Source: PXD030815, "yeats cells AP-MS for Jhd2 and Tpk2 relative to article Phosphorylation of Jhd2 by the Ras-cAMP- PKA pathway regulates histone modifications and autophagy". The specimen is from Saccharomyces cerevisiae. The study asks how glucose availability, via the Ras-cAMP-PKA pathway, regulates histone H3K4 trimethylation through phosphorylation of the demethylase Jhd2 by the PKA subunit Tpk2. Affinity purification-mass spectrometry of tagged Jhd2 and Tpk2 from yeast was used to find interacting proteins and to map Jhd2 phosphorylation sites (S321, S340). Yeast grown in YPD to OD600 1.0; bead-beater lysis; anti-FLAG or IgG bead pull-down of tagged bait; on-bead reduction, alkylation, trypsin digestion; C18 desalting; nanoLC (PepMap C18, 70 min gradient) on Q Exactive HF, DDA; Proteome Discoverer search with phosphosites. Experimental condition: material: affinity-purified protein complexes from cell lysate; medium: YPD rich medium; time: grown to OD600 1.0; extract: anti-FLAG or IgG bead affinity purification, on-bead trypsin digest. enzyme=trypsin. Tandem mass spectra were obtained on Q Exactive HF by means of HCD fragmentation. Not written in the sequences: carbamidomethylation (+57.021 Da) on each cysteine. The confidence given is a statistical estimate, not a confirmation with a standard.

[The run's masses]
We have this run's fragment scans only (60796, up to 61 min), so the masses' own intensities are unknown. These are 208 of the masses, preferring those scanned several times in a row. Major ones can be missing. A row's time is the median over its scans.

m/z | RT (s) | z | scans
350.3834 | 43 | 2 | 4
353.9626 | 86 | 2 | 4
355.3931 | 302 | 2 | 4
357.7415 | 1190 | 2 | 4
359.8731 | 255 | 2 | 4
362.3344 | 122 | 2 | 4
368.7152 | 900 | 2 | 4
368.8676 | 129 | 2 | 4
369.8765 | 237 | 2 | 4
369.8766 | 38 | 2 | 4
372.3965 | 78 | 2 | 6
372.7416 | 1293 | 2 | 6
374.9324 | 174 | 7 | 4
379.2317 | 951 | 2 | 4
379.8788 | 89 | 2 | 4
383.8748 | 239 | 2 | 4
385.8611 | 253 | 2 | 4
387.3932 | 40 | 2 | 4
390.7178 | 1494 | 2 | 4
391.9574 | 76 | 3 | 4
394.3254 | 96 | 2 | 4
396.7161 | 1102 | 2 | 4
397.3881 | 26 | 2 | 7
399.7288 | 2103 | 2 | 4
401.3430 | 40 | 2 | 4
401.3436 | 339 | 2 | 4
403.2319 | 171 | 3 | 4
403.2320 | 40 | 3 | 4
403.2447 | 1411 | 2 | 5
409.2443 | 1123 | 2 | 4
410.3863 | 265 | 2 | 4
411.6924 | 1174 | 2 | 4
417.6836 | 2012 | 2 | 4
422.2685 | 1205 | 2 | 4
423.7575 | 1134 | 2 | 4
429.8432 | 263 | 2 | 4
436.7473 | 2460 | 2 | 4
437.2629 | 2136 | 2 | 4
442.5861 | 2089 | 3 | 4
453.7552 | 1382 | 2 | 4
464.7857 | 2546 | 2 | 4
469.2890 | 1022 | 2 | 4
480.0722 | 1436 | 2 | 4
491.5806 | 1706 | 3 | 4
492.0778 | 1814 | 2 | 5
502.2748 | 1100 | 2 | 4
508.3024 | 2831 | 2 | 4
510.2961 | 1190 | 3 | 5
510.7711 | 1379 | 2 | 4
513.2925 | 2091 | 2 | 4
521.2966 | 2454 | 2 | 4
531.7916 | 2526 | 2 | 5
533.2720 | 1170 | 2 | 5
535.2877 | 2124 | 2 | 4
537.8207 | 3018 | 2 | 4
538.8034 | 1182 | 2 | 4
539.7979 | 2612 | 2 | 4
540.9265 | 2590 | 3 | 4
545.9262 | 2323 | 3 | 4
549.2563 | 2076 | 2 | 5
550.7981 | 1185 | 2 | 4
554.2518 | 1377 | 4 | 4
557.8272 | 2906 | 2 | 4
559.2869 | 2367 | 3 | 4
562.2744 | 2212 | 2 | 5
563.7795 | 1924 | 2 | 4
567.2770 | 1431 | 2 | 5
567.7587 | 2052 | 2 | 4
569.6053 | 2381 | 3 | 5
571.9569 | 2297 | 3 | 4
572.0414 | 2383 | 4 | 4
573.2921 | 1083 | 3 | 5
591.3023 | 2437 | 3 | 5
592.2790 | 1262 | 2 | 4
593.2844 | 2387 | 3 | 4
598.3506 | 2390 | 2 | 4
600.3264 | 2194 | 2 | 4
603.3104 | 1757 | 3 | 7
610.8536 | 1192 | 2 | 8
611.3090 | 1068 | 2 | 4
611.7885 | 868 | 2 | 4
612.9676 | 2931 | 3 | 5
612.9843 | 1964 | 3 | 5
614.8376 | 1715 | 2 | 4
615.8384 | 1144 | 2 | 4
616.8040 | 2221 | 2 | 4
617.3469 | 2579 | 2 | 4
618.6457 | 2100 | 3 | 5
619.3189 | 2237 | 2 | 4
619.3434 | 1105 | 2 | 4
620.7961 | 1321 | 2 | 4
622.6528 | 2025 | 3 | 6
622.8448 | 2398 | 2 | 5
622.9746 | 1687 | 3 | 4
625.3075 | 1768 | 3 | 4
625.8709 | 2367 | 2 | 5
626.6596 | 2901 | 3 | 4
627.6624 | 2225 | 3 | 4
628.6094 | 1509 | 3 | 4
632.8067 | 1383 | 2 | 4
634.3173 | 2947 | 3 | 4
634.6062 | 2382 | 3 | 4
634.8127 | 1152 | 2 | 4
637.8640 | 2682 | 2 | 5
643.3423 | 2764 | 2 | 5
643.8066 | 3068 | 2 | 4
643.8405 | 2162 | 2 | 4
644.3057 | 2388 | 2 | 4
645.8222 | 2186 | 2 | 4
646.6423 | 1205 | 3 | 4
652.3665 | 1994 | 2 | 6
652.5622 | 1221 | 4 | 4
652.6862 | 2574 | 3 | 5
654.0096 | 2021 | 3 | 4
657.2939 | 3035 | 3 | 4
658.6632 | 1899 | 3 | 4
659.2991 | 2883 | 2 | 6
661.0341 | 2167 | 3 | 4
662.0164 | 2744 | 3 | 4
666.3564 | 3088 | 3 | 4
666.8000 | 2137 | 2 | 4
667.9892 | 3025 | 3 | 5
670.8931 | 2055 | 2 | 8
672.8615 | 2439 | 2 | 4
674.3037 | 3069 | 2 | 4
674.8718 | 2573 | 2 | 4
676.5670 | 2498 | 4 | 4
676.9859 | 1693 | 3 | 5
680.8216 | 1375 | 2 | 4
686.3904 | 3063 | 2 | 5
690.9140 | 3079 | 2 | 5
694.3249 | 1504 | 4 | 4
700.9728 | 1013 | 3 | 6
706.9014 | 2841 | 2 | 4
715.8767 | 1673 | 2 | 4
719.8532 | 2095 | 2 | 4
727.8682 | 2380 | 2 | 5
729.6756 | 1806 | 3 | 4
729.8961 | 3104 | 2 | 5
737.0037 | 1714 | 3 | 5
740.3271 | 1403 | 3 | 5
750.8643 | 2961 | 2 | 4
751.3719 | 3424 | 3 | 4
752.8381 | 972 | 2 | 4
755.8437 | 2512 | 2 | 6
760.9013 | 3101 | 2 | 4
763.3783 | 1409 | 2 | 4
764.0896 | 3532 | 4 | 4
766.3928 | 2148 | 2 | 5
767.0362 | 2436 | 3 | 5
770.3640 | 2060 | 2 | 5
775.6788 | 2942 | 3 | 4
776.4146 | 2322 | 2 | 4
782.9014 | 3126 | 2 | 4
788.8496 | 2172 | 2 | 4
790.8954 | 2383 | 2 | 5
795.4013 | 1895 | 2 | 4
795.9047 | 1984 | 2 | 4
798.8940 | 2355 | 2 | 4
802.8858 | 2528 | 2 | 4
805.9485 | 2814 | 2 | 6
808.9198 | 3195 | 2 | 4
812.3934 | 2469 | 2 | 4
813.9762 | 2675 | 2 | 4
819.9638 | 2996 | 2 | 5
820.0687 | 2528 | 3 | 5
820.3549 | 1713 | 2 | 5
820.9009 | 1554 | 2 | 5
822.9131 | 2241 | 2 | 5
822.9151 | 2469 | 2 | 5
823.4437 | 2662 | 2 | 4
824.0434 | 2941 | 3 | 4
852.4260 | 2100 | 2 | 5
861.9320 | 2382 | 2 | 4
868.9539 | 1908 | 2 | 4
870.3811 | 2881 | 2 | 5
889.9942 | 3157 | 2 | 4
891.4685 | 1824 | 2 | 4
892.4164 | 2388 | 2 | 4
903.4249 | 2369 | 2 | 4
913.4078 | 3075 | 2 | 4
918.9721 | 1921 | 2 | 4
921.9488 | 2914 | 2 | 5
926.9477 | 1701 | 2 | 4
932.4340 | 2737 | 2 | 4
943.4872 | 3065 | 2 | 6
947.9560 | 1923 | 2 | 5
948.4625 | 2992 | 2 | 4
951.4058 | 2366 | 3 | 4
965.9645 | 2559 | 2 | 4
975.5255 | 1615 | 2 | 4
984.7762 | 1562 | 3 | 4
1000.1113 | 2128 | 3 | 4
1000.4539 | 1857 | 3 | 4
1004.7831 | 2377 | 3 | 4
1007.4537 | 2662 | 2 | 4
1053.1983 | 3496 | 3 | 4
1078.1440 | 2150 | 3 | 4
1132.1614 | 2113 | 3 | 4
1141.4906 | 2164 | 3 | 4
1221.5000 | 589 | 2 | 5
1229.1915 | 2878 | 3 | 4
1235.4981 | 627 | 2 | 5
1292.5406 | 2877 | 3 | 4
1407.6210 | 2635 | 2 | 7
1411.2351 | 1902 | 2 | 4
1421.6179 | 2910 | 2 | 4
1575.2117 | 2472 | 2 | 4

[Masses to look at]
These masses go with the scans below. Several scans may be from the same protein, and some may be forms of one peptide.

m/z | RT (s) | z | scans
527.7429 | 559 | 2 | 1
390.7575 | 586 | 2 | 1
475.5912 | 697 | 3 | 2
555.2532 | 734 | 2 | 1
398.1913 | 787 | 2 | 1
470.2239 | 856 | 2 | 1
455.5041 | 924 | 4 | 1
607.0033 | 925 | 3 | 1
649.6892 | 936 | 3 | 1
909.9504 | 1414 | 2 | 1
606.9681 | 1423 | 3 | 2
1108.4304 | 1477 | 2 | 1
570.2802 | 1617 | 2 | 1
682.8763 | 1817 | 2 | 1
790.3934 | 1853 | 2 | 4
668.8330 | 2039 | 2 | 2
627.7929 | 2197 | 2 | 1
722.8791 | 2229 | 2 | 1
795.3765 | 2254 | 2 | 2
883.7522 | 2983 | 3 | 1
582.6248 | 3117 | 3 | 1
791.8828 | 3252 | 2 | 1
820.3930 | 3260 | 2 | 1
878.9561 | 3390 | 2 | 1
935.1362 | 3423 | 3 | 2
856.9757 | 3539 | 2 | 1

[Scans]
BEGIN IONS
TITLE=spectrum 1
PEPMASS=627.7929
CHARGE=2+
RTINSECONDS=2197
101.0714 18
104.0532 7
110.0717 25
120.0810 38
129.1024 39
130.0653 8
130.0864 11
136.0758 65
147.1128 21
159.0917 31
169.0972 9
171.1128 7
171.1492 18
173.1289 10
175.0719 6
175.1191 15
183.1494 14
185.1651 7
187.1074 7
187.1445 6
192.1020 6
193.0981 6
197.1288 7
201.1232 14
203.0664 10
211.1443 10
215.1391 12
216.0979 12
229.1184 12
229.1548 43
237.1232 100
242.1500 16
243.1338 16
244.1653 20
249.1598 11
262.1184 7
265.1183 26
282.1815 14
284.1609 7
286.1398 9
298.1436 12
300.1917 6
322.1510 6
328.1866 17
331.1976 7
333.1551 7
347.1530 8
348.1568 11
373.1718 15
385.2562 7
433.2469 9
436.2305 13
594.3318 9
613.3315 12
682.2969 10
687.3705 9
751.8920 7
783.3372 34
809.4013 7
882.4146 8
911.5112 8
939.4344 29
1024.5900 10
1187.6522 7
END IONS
Rank 1: DSLGVTMDNFR (confidence 0.95)
From: Cell division control protein 48 (CDC48, P25694)
Fragment matches: 104.0532 M immonium; 120.0810 F immonium; 175.0719 a2; 175.1191 y1; 203.0664 b2; 298.1436 b3-H2O; 373.1718 b4; 436.2305 y3; 682.2969 y5; 882.4146 y7; 939.4344 y8

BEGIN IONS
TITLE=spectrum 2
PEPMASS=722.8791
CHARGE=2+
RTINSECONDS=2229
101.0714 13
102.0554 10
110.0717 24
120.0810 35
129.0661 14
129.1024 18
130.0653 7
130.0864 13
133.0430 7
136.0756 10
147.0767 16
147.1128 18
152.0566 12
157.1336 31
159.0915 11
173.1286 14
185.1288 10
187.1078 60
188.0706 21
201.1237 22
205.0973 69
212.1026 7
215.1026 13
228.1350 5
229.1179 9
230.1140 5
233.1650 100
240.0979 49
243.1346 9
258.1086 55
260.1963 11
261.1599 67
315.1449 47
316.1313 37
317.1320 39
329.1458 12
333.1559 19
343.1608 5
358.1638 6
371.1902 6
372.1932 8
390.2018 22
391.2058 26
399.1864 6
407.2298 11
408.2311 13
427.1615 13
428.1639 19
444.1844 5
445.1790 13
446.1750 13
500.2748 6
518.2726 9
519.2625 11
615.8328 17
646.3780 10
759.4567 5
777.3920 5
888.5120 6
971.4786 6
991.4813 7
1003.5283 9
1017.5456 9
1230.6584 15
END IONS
Rank 1: DVGGLDEIKEELK (confidence 0.99)
From: Cell division control protein 48 (CDC48, P25694)
Fragment matches: 102.0554 E immonium; 129.1024 y1-H2O; 130.0864 y1-NH3; 147.1128 y1; 187.1078 a2; 215.1026 b2; 260.1963 y2; 329.1458 b4; 500.2748 y4-H2O; 615.8328 y11++; 646.3780 y5; 759.4567 y6; 888.5120 y7; 1003.5283 y8; 1230.6584 y11

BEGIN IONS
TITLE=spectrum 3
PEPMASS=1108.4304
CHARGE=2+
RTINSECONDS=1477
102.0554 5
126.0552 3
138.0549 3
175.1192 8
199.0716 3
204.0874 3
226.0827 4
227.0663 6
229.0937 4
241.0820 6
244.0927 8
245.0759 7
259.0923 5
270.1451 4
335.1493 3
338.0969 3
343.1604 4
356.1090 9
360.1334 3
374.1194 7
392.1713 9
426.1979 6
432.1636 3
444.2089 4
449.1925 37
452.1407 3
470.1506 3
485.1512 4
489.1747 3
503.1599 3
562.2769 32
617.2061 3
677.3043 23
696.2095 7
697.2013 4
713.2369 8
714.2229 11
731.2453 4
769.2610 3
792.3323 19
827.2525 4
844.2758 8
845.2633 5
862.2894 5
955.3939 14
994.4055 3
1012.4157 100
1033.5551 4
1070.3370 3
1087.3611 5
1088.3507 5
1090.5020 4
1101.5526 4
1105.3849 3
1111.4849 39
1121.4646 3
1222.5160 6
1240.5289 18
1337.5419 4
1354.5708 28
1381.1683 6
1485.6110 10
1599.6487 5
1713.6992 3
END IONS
Rank 1: EDEENNMNEVGYDDIGGCR (confidence 0.99)
From: Cell division control protein 48 (CDC48, P25694)
Fragment matches: 102.0554 a1; 175.1192 y1; 226.0827 int(EN-H2O); 227.0663 b2-H2O; 229.0937 int(NN); 241.0820 int(EE-H2O); 244.0927 int(EN); 245.0759 b2; 259.0923 int(EE); 335.1493 y2; 343.1604 int(NEV); 356.1090 b3-H2O; 360.1334 int(NNM); 374.1194 b3; 392.1713 y3; 432.1636 y4-NH3; 449.1925 y4; 485.1512 b4-H2O; 489.1747 int(ENNM); 503.1599 b4; 562.2769 y5; 617.2061 b5; 677.3043 y6; 713.2369 b6-H2O; 714.2229 b6-NH3; 731.2453 b6; 792.3323 y7; 844.2758 b7-H2O; 845.2633 b7-NH3; 862.2894 b7; 955.3939 y8; 994.4055 y9-H2O; 1012.4157 y9; 1087.3611 b9-H2O; 1088.3507 b9-NH3; 1105.3849 b9; 1111.4849 y10; 1222.5160 y11-H2O; 1240.5289 y11; 1337.5419 y12-NH3; 1354.5708 y12; 1485.6110 y13; 1599.6487 y14; 1713.6992 y15

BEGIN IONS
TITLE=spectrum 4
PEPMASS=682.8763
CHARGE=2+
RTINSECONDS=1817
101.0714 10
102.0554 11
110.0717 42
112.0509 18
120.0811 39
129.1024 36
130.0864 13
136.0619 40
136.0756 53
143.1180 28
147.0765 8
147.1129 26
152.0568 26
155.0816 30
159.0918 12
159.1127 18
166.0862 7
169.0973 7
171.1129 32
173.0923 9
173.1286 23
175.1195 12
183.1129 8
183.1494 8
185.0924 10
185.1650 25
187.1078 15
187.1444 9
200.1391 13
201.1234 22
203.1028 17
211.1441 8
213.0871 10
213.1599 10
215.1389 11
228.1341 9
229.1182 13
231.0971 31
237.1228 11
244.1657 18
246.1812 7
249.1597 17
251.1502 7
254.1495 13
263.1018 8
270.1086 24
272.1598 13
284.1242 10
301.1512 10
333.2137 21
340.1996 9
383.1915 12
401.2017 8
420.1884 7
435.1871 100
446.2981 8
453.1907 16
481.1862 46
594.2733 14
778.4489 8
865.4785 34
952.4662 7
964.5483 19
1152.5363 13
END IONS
Rank 1: VATEVSANFISVK (confidence 0.99)
From: Cell division control protein 48 (CDC48, P25694)
Fragment matches: 102.0554 E immonium; 120.0811 F immonium; 129.1024 y1-H2O; 130.0864 y1-NH3; 143.1180 a2; 147.1129 y1; 171.1129 b2; 244.1657 a3; 246.1812 y2; 254.1495 b3-H2O; 272.1598 b3; 333.2137 y3; 383.1915 b4-H2O; 401.2017 b4; 420.1884 int(SANF); 446.2981 y4; 778.4489 y7; 865.4785 y8; 964.5483 y9

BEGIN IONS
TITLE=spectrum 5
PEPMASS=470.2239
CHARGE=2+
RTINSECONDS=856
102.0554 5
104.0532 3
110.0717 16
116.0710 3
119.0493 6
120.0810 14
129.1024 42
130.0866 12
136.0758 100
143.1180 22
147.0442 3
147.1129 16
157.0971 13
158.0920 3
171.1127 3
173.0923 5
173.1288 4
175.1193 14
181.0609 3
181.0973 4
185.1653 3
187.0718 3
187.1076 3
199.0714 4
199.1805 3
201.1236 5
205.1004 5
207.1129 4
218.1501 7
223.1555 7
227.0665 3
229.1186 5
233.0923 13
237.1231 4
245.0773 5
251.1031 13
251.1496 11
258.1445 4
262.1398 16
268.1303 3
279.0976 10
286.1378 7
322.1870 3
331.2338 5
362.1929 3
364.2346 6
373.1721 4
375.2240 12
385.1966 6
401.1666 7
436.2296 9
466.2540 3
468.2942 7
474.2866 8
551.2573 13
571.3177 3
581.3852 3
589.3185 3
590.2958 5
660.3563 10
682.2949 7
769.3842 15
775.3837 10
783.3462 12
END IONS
Against scan 1, the neutral mass is about 315.14 Da lighter. The peaks in common include scan 1's y1, y3 and y5.
Rank 1: GVTMDNFR (confidence 0.90)
From: Cell division control protein 48 (CDC48, P25694)
Fragment matches: 104.0532 M immonium; 120.0810 F immonium; 129.1024 a2; 157.0971 b2; 158.0920 y1-NH3; 175.1193 y1; 258.1445 b3; 322.1870 y2; 436.2296 y3; 551.2573 y4; 682.2949 y5; 783.3462 y6

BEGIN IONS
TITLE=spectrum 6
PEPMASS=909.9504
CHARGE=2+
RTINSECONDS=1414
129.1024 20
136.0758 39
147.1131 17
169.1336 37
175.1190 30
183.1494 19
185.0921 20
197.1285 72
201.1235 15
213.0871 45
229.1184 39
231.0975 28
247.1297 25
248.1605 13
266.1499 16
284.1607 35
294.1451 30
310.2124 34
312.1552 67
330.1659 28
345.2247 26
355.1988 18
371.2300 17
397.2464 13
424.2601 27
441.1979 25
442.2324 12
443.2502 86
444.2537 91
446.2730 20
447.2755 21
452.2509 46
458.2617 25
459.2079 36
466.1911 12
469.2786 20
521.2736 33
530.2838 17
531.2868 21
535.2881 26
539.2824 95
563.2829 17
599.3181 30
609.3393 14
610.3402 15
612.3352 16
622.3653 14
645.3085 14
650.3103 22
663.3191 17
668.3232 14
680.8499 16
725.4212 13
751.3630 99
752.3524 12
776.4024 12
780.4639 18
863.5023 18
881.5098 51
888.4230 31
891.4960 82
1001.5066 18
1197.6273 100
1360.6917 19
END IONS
Rank 1: ETVEYPVLHPDQYTK (confidence 0.99)
From: Cell division control protein 48 (CDC48, P25694)
Fragment matches: 129.1024 y1-H2O; 136.0758 Y immonium; 147.1131 y1; 213.0871 b2-H2O; 231.0975 b2; 248.1605 y2; 310.2124 int(PVL); 312.1552 b3-H2O; 330.1659 b3; 441.1979 b4-H2O; 447.2755 int(PVLH); 459.2079 b4; 521.2736 y4-H2O; 539.2824 y4; 599.3181 y10++; 680.8499 y11++; 751.3630 y6; 888.4230 y7; 1001.5066 y8; 1197.6273 y10; 1360.6917 y11

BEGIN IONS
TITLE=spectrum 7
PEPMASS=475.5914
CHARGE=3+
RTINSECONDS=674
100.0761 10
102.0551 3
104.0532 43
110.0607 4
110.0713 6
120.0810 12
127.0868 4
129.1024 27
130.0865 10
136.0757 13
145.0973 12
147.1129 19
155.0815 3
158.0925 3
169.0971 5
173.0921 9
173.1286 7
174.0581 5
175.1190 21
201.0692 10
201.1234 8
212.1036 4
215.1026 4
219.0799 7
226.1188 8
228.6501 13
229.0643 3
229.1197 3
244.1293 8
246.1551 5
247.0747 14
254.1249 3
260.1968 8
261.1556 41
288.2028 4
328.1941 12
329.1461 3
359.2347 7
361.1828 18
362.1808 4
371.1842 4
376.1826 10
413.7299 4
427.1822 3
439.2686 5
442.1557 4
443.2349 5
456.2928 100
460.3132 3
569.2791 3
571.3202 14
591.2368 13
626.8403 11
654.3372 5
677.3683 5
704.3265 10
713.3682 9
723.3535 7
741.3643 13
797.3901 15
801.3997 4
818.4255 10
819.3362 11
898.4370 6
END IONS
Rank 1: ATNRPNSIDPALR (confidence 0.99)
From: Cell division control protein 48 (CDC48, P25694)
Fragment matches: 145.0973 a2; 155.0815 b2-H2O; 158.0925 y1-NH3; 173.0921 b2; 175.1190 y1; 228.6501 y4++; 288.2028 y2; 362.1808 b7-H2O++; 371.1842 b7++; 439.2686 y4-NH3; 443.2349 b4; 456.2928 y4; 571.3202 y5; 626.8403 y11++; 654.3372 b6; 677.3683 y12++; 713.3682 a7; 723.3535 b7-H2O; 741.3643 b7

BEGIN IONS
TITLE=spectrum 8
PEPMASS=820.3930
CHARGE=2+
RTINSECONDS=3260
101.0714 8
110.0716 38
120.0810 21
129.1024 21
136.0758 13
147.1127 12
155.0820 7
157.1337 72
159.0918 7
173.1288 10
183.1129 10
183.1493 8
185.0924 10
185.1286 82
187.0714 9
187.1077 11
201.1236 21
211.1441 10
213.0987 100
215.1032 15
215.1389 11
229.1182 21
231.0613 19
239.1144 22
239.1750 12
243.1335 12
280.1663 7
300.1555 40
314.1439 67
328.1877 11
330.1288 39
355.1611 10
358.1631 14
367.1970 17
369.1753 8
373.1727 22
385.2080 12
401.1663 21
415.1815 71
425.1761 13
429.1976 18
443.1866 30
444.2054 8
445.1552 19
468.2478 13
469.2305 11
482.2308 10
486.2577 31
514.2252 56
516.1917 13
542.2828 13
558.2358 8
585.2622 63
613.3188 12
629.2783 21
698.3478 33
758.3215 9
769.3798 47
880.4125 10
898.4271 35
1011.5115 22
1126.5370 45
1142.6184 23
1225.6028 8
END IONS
Rank 1: LADDVDLEALAAETHG (confidence 0.99)
From: Cell division control protein 48 (CDC48, P25694)
Fragment matches: 110.0716 H immonium; 157.1337 a2; 185.1286 b2; 187.0714 int(AD); 187.1077 int(DV-CO); 201.1236 int(DL-CO); 213.0987 y2; 215.1032 int(DV); 215.1389 int(LE-CO); 229.1182 int(DL); 231.0613 int(DD); 239.1144 int(TH); 243.1335 int(LE); 300.1555 b3; 314.1439 y3; 328.1877 int(VDL); 330.1288 int(DDV); 358.1631 int(DLE); 373.1727 int(AAET); 385.2080 int(EALA); 401.1663 int(ADDV); 415.1815 b4; 425.1761 y4-H2O; 429.1976 int(DLEA); 443.1866 y4; 445.1552 int(DDVD); 514.2252 y5; 585.2622 y6; 629.2783 b6; 698.3478 y7; 769.3798 y8; 880.4125 y9-H2O; 898.4271 y9; 1011.5115 y10; 1126.5370 y11; 1225.6028 y12

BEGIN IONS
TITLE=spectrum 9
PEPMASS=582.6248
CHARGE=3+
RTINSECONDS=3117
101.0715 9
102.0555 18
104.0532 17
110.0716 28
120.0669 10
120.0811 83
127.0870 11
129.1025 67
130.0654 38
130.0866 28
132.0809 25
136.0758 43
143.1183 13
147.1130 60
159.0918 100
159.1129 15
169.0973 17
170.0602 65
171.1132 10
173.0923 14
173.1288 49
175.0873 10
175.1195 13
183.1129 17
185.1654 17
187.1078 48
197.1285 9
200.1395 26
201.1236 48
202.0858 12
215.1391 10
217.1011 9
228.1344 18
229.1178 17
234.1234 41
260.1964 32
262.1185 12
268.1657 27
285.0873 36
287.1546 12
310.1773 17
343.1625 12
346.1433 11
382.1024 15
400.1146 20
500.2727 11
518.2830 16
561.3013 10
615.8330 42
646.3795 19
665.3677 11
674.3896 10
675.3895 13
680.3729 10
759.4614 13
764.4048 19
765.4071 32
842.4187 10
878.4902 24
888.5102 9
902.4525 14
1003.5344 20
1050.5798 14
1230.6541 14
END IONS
Against scan 2, this peptide measures about 301.11 Da heavier. The peaks in common include scan 2's y1, y2, y5, y6, y7, y8, y11 and y11++.
Rank 1: WDDVGGLDEIKEELK (confidence 0.99)
From: Cell division control protein 48 (CDC48, P25694)
Fragment matches: 102.0555 E immonium; 129.1025 y1-H2O; 130.0866 y1-NH3; 147.1130 y1; 159.0918 W immonium; 228.1344 int(GGL); 260.1964 y2; 343.1625 int(GGLD); 500.2727 y4-H2O; 518.2830 y4; 615.8330 y11++; 646.3795 y5; 665.3677 y12++; 759.4614 y6; 888.5102 y7; 1003.5344 y8; 1230.6541 y11

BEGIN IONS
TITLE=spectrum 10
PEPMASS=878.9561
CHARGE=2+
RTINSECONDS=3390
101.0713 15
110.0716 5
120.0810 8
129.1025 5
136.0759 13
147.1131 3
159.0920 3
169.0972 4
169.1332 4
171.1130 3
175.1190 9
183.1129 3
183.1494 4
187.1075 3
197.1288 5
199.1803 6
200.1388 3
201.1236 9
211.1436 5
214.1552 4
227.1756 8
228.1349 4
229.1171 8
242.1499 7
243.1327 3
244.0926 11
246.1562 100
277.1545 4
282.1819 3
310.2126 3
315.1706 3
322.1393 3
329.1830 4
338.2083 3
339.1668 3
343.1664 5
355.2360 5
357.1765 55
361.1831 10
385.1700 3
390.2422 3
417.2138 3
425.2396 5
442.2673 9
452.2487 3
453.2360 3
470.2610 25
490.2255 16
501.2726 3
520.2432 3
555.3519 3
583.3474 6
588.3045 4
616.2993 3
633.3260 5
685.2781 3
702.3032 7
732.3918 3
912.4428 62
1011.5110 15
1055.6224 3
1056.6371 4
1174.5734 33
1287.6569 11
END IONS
Rank 1: LDQLIYVPLPDEN[Deamidated]AR (confidence 0.99)
From: Cell division control protein 48 (CDC48, P25694)
Fragment matches: 101.0713 Q immonium; 136.0759 Y immonium; 169.1332 int(VP-CO); 175.1190 y1; 183.1494 int(PL-CO); 197.1288 int(VP); 199.1803 int(LI-CO); 201.1236 a2; 211.1436 int(PL); 214.1552 int(QL-CO); 227.1756 int(LI); 229.1171 b2; 242.1499 int(QL); 244.0926 int(DQ); 246.1562 y2; 277.1545 int(IY); 310.2126 int(VPL); 329.1830 a3; 339.1668 b3-H2O; 355.2360 int(QLI); 357.1765 b3; 361.1831 y3; 442.2673 a4; 452.2487 b4-H2O; 453.2360 b4-NH3; 470.2610 b4; 490.2255 y4; 555.3519 a5; 583.3474 b5; 685.2781 y6-NH3; 702.3032 y6; 912.4428 y8; 1011.5110 y9; 1055.6224 b9; 1174.5734 y10; 1287.6569 y11

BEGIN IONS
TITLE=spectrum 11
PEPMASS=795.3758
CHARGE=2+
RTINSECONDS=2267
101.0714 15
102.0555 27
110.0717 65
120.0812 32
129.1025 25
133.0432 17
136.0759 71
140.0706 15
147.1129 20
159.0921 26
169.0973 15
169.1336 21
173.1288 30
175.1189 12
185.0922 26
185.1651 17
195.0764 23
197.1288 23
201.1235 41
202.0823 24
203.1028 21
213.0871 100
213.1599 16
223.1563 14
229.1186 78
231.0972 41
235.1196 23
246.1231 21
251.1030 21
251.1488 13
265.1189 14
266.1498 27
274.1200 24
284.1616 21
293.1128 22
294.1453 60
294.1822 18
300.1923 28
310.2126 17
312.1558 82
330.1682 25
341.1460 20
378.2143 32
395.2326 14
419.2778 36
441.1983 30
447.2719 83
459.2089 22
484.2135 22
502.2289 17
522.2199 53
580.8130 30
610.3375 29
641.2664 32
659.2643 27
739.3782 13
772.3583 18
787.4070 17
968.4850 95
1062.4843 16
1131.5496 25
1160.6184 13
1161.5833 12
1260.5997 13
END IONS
Against scan 6, this peptide measures about 229.15 Da lighter. Shared peaks include that scan's b2, b3 and b4. Moved by the same mass: scan 6's y6 to 522.2199 (y4 here), y8 to 772.3583 (y6 here), y10 to 968.4850 (y8 here), y11 to 1131.5496 (y9 here).
Rank 1: ETVEYPVLHPDQY (confidence 0.99)
From: Cell division control protein 48 (CDC48, P25694)
Fragment matches: 101.0714 Q immonium; 102.0555 a1; 110.0717 H immonium; 136.0759 Y immonium; 203.1028 a2; 213.0871 b2-H2O; 231.0972 b2; 293.1128 y2-NH3; 310.2126 int(PVL); 312.1558 b3-H2O; 330.1682 b3; 341.1460 int(PDQ); 441.1983 b4-H2O; 447.2719 int(PVLH); 459.2089 b4; 522.2199 y4; 641.2664 y5-H2O; 772.3583 y6; 968.4850 y8; 1131.5496 y9; 1260.5997 y10

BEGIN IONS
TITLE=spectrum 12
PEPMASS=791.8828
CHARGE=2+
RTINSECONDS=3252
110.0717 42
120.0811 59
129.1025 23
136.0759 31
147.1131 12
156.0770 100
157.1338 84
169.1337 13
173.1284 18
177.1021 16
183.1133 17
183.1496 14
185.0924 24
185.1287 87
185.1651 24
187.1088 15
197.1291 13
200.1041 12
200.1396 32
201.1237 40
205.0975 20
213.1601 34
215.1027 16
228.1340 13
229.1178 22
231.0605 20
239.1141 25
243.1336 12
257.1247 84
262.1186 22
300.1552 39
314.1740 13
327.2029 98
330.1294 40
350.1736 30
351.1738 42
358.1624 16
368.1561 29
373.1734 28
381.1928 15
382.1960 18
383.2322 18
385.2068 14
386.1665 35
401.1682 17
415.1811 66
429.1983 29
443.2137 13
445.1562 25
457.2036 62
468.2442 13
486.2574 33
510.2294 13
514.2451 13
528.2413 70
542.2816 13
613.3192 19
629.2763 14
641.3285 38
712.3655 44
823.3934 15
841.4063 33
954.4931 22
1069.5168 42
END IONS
Relative to scan 8, this peptide measures about 57.02 Da lighter. Recurring here: scan 8's b2, b3, b4 and b6. Shifted by that mass: that scan's y2 to 156.0770 (y1 here), y3 to 257.1247 (y2 here), y4 to 386.1665 (y3 here), y5 to 457.2036 (y4 here), y6 to 528.2413 (y5 here).
Rank 1: LADDVDLEALAAETH (confidence 0.99)
From: Cell division control protein 48 (CDC48, P25694)
Fragment matches: 110.0717 H immonium; 156.0770 y1; 157.1338 a2; 185.1287 b2; 187.1088 int(DV-CO); 201.1237 int(DL-CO); 215.1027 int(DV); 229.1178 int(DL); 231.0605 int(DD); 239.1141 y2-H2O; 243.1336 int(LE); 257.1247 y2; 300.1552 b3; 314.1740 int(LEA); 327.2029 int(ALAA); 330.1294 int(DDV); 358.1624 int(DLE); 368.1561 y3-H2O; 373.1734 int(AAET); 385.2068 int(EALA); 386.1665 y3; 401.1682 int(ADDV); 415.1811 b4; 429.1983 int(DLEA); 443.2137 int(DVDL); 445.1562 int(DDVD); 457.2036 y4; 486.2574 a5; 510.2294 y5-H2O; 514.2451 b5; 528.2413 y5; 629.2763 b6; 641.3285 y6; 712.3655 y7; 823.3934 y8-H2O; 841.4063 y8; 954.4931 y9; 1069.5168 y10

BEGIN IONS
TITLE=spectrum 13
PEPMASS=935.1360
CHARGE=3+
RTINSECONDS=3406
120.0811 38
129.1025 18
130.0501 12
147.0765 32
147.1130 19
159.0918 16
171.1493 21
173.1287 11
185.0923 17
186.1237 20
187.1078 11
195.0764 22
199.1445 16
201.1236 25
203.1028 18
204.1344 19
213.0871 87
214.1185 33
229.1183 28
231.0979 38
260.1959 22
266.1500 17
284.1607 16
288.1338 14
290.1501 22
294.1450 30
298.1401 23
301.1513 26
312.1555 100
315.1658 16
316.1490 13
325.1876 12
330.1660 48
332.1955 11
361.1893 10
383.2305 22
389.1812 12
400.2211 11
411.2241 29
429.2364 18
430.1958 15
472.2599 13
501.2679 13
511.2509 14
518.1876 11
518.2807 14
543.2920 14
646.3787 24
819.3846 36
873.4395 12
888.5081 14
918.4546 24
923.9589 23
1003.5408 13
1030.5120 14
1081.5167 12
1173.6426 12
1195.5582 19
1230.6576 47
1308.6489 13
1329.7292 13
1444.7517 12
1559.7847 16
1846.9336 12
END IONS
Against scan 9, the neutral mass is about 1057.53 Da heavier. Recurring here: that scan's y1, y2, y4, y5, y7, y8 and y11.
Rank 1: ETVVESVNVTWDDVGGLDEIKEELK (confidence 0.99)
From: Cell division control protein 48 (CDC48, P25694)
Fragment matches: 129.1025 y1-H2O; 147.1130 y1; 159.0918 W immonium; 171.1493 int(VV-CO); 173.1287 int(TV-CO); 186.1237 int(VN-CO); 187.1078 int(SV); 199.1445 int(VV); 201.1236 int(TV); 203.1028 a2; 213.0871 b2-H2O; 214.1185 int(VN); 229.1183 int(VE); 231.0979 b2; 260.1959 y2; 288.1338 int(TW); 298.1401 int(VES-H2O); 301.1513 int(SVN); 312.1555 b3-H2O; 315.1658 int(NVT); 316.1490 int(VES); 330.1660 b3; 400.2211 int(SVNV); 411.2241 b4-H2O; 429.2364 b4; 430.1958 int(ESVN); 518.1876 int(TWDD); 518.2807 y4; 646.3787 y5; 873.4395 y15++; 888.5081 y7; 923.9589 y16++; 1003.5408 y8; 1030.5120 y18++; 1173.6426 y10; 1230.6576 y11; 1329.7292 y12; 1444.7517 y13; 1559.7847 y14; 1846.9336 y16

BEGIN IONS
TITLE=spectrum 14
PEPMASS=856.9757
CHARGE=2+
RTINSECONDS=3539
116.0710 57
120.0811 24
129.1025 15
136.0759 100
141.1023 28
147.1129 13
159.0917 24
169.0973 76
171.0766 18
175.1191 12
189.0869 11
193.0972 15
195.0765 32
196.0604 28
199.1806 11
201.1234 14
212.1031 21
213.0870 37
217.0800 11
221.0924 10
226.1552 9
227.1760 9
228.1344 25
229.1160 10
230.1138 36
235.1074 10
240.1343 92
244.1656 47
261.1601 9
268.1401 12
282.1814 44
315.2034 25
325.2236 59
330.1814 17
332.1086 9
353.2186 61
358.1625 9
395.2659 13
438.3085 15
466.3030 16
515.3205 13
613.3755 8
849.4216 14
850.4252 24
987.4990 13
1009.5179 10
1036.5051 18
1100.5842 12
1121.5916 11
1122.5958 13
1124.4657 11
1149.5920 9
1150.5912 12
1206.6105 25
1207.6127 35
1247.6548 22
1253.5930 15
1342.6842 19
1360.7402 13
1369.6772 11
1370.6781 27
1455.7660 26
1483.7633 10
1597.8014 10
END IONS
Rank 1: APAIIFIDEIDSIAPK (confidence 0.99)
From: Cell division control protein 48 (CDC48, P25694)
Fragment matches: 120.0811 F immonium; 129.1025 y1-H2O; 141.1023 a2; 147.1129 y1; 169.0973 b2; 226.1552 y2-H2O; 240.1343 b3; 244.1656 y2; 282.1814 int(PAI); 315.2034 y3; 325.2236 a4; 353.2186 b4; 358.1625 int(IDE); 395.2659 int(PAII); 438.3085 a5; 466.3030 b5; 515.3205 y5; 613.3755 b6; 987.4990 y9; 1100.5842 y10; 1247.6548 y11; 1360.7402 y12

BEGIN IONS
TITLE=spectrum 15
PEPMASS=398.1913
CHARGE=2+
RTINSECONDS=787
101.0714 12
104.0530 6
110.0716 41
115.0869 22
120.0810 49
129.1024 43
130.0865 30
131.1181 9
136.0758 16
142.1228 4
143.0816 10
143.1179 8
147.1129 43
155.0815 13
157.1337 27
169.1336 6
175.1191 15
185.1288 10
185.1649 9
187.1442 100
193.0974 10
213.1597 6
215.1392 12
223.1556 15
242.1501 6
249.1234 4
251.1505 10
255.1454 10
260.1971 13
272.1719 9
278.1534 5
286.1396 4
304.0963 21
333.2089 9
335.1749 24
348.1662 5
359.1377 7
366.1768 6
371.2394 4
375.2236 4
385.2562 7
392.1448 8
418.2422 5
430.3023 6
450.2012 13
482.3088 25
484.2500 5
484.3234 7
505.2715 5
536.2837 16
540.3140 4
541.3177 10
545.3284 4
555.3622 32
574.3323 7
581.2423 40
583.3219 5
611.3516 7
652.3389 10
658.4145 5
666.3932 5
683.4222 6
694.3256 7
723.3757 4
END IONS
Rank 1: TLMDGMK (confidence 0.99)
From: Cell division control protein 48 (CDC48, P25694)
Fragment matches: 104.0530 M immonium; 129.1024 y1-H2O; 130.0865 y1-NH3; 147.1129 y1; 187.1442 a2; 215.1392 b2; 278.1534 y2; 304.0963 int(MDG); 335.1749 y3; 450.2012 y4; 581.2423 y5; 694.3256 y6

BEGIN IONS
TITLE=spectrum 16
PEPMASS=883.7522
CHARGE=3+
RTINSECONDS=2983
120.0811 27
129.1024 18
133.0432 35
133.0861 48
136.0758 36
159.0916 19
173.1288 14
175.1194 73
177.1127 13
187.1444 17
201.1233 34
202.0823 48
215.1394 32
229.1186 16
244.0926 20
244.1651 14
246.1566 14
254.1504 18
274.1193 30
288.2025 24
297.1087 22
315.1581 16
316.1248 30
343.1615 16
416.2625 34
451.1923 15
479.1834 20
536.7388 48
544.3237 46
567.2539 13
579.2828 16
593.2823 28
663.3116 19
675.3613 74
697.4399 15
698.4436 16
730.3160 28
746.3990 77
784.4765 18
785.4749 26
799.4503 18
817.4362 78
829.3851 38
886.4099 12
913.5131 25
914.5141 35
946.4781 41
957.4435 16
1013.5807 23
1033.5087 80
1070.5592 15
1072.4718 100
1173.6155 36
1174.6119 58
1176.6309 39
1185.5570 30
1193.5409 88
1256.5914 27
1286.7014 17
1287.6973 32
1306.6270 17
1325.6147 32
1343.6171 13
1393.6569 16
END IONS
Rank 1: AAETHGYVGADIASLCSEAAMQQIR (confidence 0.99)
From: Cell division control protein 48 (CDC48, P25694)
Fragment matches: 133.0432 C(cam) immonium; 136.0758 Y immonium; 173.1288 int(SL-CO); 175.1194 y1; 201.1233 int(SL); 229.1186 int(DI); 244.0926 int(GAD); 288.2025 y2; 343.1615 int(VGAD); 416.2625 y3; 536.7388 b11++; 544.3237 y4; 567.2539 b6; 593.2823 b12++; 663.3116 b14-H2O++; 675.3613 y5; 730.3160 b7; 746.3990 y6; 817.4362 y7; 829.3851 b8; 886.4099 b9; 946.4781 y8; 957.4435 b10; 1033.5087 y9; 1072.4718 b11; 1185.5570 b12; 1193.5409 y10; 1256.5914 b13; 1306.6270 y11; 1325.6147 b14-H2O; 1343.6171 b14; 1393.6569 y12

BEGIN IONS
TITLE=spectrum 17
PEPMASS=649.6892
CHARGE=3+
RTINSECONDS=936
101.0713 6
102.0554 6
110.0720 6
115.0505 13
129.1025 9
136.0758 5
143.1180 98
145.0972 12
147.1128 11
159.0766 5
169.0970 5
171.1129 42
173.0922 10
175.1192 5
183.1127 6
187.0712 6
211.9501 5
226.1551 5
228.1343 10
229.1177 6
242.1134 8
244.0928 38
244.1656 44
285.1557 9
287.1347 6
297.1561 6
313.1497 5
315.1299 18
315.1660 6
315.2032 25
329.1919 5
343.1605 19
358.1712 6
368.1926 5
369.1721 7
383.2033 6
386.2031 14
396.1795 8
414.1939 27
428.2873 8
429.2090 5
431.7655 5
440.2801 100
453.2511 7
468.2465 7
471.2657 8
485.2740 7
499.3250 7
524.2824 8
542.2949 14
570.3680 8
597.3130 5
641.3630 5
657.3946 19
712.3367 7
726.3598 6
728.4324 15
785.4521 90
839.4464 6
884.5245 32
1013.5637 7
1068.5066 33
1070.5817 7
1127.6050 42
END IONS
Rank 1: GATNRPDQIDPAILRPGR (confidence 0.45); alternatively something unlisted (confidence 0.55)
From: Cell division control protein 48 (CDC48, P25694), if the peptide is right
Fragment matches: 101.0713 a2; 175.1192 y1; 329.1919 y3; 431.7655 y8-NH3++; 440.2801 y8++; 597.3130 b6; 712.3367 b7; 1068.5066 b10

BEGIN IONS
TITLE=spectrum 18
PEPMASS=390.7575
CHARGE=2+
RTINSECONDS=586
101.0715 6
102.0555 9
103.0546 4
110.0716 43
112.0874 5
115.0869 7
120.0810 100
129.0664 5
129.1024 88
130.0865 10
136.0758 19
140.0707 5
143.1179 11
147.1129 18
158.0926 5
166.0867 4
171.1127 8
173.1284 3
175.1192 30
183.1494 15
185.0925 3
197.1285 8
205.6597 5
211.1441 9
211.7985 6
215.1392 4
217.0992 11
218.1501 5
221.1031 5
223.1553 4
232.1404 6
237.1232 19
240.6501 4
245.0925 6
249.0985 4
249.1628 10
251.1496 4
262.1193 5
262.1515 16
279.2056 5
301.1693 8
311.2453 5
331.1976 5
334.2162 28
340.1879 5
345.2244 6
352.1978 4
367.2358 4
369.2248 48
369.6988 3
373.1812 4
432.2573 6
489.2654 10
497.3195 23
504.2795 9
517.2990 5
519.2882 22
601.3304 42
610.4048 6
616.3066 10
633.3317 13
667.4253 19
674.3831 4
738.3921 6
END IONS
Rank 1: IGIKPPR (confidence 0.98)
From: Cell division control protein 48 (CDC48, P25694)
Fragment matches: 112.0874 R-NH3 immonium; 143.1179 a2; 158.0926 y1-NH3; 171.1127 b2; 175.1192 y1; 240.6501 y4-NH3++; 249.1628 y4++; 334.2162 y6++; 352.1978 y3-NH3; 369.2248 y3; 497.3195 y4; 610.4048 y5; 667.4253 y6

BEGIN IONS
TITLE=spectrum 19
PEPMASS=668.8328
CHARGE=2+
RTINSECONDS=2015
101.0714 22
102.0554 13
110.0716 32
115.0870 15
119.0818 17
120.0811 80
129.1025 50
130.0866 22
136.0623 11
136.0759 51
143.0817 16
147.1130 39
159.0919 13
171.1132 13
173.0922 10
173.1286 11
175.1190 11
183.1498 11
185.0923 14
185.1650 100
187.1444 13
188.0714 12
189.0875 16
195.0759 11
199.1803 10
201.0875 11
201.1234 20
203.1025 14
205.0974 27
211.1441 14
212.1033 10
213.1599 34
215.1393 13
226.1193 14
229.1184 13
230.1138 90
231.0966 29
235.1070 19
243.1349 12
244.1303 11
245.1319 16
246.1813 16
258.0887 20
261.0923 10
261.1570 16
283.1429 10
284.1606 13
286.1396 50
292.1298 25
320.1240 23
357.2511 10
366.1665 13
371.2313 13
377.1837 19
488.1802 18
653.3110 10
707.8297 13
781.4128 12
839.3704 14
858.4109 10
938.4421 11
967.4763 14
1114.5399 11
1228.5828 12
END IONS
Rank 1: LGDLVTIHPCPD (confidence 0.80); alternatively something unlisted (confidence 0.20)
From: Cell division control protein 48 (CDC48, P25694), if the peptide is right
Fragment matches: 110.0716 H immonium; 171.1132 b2; 231.0966 y2; 286.1396 b3; 488.1802 y4; 839.3704 y7; 938.4421 y8

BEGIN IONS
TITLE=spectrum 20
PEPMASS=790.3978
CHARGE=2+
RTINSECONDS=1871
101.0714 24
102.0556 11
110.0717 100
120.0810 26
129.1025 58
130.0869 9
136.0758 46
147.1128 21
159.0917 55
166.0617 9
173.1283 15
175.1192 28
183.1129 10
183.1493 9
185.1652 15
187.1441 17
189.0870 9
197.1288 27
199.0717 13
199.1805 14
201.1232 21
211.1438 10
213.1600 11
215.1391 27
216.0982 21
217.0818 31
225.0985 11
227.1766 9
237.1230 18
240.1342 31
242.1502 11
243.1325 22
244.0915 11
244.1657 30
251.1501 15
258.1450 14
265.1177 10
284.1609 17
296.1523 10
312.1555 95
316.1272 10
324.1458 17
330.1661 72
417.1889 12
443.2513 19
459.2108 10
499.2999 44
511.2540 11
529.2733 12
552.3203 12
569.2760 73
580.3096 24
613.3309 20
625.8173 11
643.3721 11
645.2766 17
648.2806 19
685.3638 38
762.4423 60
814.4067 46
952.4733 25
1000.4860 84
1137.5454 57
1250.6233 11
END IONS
Rank 1: DTIIHWEGEPINR (confidence 0.99)
From: Cell division control protein 48 (CDC48, P25694)
Fragment matches: 102.0556 E immonium; 110.0717 H immonium; 159.0917 W immonium; 175.1192 y1; 183.1493 int(PI-CO); 187.1441 int(TI-CO); 189.0870 a2; 197.1288 int(TI-H2O); 199.0717 b2-H2O; 199.1805 int(II-CO); 211.1438 int(PI); 215.1391 int(TI); 217.0818 b2; 227.1766 int(II); 251.1501 int(IH); 296.1523 int(HW-CO); 312.1555 b3-H2O; 316.1272 int(WE); 324.1458 int(HW); 330.1661 b3; 443.2513 b4; 499.2999 y4; 569.2760 y9++; 580.3096 b5; 625.8173 y10++; 685.3638 y6; 814.4067 y7; 1000.4860 y8; 1137.5454 y9; 1250.6233 y10

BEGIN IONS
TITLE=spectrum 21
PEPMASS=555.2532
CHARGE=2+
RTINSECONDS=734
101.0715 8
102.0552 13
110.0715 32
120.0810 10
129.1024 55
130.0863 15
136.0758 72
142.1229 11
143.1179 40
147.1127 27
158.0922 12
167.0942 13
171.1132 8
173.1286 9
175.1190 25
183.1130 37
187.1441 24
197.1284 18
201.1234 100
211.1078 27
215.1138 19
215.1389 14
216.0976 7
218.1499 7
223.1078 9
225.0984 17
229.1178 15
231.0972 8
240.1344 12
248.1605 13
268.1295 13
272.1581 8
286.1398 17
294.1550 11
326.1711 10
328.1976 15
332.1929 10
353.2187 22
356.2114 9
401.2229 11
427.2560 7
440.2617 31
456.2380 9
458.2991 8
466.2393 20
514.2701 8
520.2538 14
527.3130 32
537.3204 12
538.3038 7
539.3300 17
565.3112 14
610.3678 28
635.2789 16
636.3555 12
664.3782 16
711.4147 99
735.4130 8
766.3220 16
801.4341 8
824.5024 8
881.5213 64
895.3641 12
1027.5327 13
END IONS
Rank 1: LTEMDGMNAK (confidence 0.99)
From: Cell division control protein 48 (CDC48, P25694)
Fragment matches: 102.0552 E immonium; 129.1024 y1-H2O; 130.0863 y1-NH3; 147.1127 y1; 187.1441 a2; 197.1284 b2-H2O; 201.1234 y2-NH3; 215.1389 b2; 218.1499 y2; 326.1711 b3-H2O; 332.1929 y3; 520.2538 y5; 635.2789 y6; 766.3220 y7; 895.3641 y8

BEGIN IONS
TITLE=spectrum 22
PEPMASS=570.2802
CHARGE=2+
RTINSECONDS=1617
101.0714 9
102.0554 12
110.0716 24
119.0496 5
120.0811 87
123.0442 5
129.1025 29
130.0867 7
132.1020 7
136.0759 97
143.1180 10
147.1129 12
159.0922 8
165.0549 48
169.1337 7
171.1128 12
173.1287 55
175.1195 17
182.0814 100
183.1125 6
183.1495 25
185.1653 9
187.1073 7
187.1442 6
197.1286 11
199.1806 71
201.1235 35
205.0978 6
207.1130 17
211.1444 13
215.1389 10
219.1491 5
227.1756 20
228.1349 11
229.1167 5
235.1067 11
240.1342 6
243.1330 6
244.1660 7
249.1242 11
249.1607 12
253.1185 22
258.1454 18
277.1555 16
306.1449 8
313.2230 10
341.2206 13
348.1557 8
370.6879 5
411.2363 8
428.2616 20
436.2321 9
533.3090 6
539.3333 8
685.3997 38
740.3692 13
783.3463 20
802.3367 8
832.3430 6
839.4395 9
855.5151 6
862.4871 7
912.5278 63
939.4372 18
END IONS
Compared with scan 1, the neutral mass is about 115.03 Da lighter. The peaks in common include scan 1's y1, y3 and y8. Shifted by that mass: that scan's b4 to 258.1454 (b3 here).
Rank 1: SLGVTMDNFR (confidence 0.65); alternatively something unlisted (confidence 0.35)
From: Cell division control protein 48 (CDC48, P25694), if the peptide is right
Fragment matches: 120.0811 F immonium; 173.1287 a2; 175.1195 y1; 183.1125 b2-H2O; 201.1235 b2; 240.1342 b3-H2O; 258.1454 b3; 436.2321 y3; 783.3463 y6; 939.4372 y8

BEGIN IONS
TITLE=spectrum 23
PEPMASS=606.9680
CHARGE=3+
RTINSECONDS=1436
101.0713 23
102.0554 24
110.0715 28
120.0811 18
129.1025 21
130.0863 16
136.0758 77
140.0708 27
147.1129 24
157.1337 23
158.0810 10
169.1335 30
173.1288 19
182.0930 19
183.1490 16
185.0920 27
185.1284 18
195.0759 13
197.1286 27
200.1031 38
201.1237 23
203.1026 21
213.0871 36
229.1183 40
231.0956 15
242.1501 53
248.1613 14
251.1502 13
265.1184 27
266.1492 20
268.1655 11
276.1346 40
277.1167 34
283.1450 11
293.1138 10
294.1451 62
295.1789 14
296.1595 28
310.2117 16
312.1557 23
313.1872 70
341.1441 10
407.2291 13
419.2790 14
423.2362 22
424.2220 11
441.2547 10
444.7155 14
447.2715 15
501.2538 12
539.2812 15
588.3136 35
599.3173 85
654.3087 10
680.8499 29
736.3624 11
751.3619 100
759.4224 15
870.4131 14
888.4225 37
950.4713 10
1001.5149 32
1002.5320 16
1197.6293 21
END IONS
Same neutral mass as scan 6, at another charge and at about the same time. Recurring here: scan 6's y2, y4, y6, y7, y8, y10, y10++ and y11++.
Rank 1: ETVEYPVLHPDQYTK (confidence 0.99)
From: Cell division control protein 48 (CDC48, P25694)
Fragment matches: 101.0713 Q immonium; 102.0554 a1; 110.0715 H immonium; 129.1025 y1-H2O; 130.0863 y1-NH3; 136.0758 Y immonium; 147.1129 y1; 169.1335 int(PV-CO); 173.1288 int(TV-CO); 197.1286 int(PV); 201.1237 int(TV); 203.1026 a2; 213.0871 b2-H2O; 229.1183 int(VE); 231.0956 b2; 248.1613 y2; 251.1502 int(LH); 265.1184 int(YT); 293.1138 int(EY); 310.2117 int(PVL); 312.1557 b3-H2O; 341.1441 int(PDQ); 444.7155 y7++; 447.2715 int(PVLH); 501.2538 y8++; 539.2812 y4; 599.3173 y10++; 654.3087 y5; 680.8499 y11++; 736.3624 y12-H2O++; 751.3619 y6; 870.4131 y7-H2O; 888.4225 y7; 1001.5149 y8; 1197.6293 y10

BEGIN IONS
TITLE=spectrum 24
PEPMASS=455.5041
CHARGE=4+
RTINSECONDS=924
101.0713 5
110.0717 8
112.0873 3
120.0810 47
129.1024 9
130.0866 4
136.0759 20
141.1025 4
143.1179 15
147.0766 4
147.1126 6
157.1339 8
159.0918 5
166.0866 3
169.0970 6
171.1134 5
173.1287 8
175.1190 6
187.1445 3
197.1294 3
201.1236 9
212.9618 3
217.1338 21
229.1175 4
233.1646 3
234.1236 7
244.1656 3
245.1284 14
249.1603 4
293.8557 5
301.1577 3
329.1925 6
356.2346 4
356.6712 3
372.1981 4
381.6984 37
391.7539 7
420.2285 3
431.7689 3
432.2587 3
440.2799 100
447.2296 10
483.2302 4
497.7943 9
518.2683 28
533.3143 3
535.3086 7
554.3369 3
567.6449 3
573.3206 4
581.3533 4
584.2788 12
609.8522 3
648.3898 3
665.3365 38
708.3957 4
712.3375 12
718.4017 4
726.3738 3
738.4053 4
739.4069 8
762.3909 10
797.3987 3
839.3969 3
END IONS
Rank 1: TNRPDQIDPAILRPGR (confidence 0.99)
From: Cell division control protein 48 (CDC48, P25694)
Fragment matches: 101.0713 Q immonium; 112.0873 R-NH3 immonium; 175.1190 y1; 293.8557 y8+++; 329.1925 y3; 356.2346 y6++; 356.6712 b6++; 372.1981 b3; 391.7539 y7++; 431.7689 y8-NH3++; 440.2799 y8++; 483.2302 int(NRPD); 497.7943 y9++; 535.3086 y14+++; 554.3369 y10++; 573.3206 y15+++; 581.3533 y5-NH3; 584.2788 b5; 609.8522 y11-NH3++; 712.3375 b6

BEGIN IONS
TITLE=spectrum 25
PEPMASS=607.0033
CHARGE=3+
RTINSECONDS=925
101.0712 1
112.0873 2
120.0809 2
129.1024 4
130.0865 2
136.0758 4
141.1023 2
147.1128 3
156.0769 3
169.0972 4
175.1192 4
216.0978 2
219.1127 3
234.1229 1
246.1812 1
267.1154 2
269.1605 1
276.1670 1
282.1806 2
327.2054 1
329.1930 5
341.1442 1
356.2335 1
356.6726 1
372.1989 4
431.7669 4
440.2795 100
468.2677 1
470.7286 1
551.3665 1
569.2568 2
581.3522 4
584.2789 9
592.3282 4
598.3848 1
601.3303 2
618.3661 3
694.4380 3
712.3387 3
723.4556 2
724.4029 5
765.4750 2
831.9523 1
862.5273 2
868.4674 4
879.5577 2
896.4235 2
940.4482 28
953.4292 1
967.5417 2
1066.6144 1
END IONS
The same neutral mass as scan 24, at another charge and at about the same time. Shared peaks include that scan's b3, b5, b6, b6++, y1, y3, y6++ and y8++.
Rank 1: TNRPDQIDPAILRPGR (confidence 0.99)
From: Cell division control protein 48 (CDC48, P25694)
Fragment matches: 101.0712 Q immonium; 112.0873 R-NH3 immonium; 141.1023 int(PA-CO); 169.0972 int(PA); 175.1192 y1; 216.0978 b2; 282.1806 int(PAI); 329.1930 y3; 341.1442 int(PDQ); 356.2335 y6++; 356.6726 b6++; 372.1989 b3; 431.7669 y8-NH3++; 440.2795 y8++; 468.2677 y4-NH3; 470.7286 b8++; 551.3665 int(PAILR); 569.2568 int(PDQID); 581.3522 y5-NH3; 584.2789 b5; 598.3848 y5; 601.3303 precursor-NH3+++; 618.3661 y11++; 694.4380 y6-NH3; 712.3387 b6; 724.4029 y13++; 765.4750 y7-NH3; 862.5273 y8-NH3; 879.5577 y8; 940.4482 b8

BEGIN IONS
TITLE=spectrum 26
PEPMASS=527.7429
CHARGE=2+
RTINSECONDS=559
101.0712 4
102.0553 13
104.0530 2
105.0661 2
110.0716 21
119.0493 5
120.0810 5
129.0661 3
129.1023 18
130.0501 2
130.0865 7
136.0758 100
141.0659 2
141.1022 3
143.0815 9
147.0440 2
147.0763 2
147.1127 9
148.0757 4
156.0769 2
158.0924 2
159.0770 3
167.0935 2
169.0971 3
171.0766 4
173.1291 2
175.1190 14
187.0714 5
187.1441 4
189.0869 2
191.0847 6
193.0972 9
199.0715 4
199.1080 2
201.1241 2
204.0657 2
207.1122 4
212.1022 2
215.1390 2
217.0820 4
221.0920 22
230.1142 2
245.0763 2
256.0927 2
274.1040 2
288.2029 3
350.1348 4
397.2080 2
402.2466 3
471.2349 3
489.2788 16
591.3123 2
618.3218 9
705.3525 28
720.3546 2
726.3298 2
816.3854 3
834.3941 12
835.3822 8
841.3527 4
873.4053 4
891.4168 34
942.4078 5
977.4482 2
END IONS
Rank 1: YGESESNIR (confidence 0.99)
From: Cell division control protein 48 (CDC48, P25694)
Fragment matches: 102.0553 E immonium; 136.0758 Y immonium; 158.0924 y1-NH3; 159.0770 int(GE-CO); 175.1190 y1; 187.0714 int(GE); 189.0869 int(ES-CO); 193.0972 a2; 199.0715 int(ES-H2O); 217.0820 int(ES); 221.0920 b2; 256.0927 int(GES-H2O); 274.1040 int(GES); 288.2029 y2; 350.1348 b3; 402.2466 y3; 489.2788 y4; 618.3218 y5; 705.3525 y6; 816.3854 y7-H2O; 834.3941 y7; 873.4053 y8-H2O; 891.4168 y8

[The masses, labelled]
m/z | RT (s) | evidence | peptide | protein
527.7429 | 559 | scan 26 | YGESESNIR | CDC48
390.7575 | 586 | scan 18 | IGIKPPR | CDC48
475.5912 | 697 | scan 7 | ATNRPNSIDPALR | CDC48
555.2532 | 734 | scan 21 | LTEMDGMNAK | CDC48
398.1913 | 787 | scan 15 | TLMDGMK | CDC48
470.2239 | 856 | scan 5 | GVTMDNFR | CDC48
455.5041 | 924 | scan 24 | TNRPDQIDPAILRPGR | CDC48
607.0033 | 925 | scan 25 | TNRPDQIDPAILRPGR | CDC48
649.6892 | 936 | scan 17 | GATNRPDQIDPAILRPGR (only a guess) | CDC48, if the peptide is right
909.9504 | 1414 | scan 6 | ETVEYPVLHPDQYTK | CDC48
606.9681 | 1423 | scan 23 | ETVEYPVLHPDQYTK | CDC48
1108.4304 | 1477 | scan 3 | EDEENNMNEVGYDDIGGCR | CDC48
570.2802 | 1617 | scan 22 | SLGVTMDNFR (uncertain) | CDC48, if the peptide is right
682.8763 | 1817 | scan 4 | VATEVSANFISVK | CDC48
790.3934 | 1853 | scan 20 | DTIIHWEGEPINR | CDC48
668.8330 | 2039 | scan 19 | LGDLVTIHPCPD (uncertain) | CDC48, if the peptide is right
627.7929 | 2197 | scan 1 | DSLGVTMDNFR | CDC48
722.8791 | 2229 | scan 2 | DVGGLDEIKEELK | CDC48
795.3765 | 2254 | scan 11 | ETVEYPVLHPDQY | CDC48
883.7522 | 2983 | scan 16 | AAETHGYVGADIASLCSEAAMQQIR | CDC48
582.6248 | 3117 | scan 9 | WDDVGGLDEIKEELK | CDC48
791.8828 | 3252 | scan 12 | LADDVDLEALAAETH | CDC48
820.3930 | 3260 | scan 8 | LADDVDLEALAAETHG | CDC48
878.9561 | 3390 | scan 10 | LDQLIYVPLPDEN[Deamidated]AR | CDC48
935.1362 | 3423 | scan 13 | ETVVESVNVTWDDVGGLDEIKEELK | CDC48
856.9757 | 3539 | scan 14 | APAIIFIDEIDSIAPK | CDC48

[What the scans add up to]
- Scans 1, 2, 3, 4, 5, 6, 7, 8, 9, 10, 11, 12, 13, 14, 15, 16, 18, 20, 21, 23, 24, 25 and 26: 21 peptides of Cell division control protein 48 (CDC48, P25694). These scans cover residues 189-220, 243-249, 307-322, 340-346, 356-368, 400-434, 453-463, 476-515, 541-553, 562-570, 615-624 and 633-663 of its 835 residues. Scans 17, 19 and 22 may belong here too.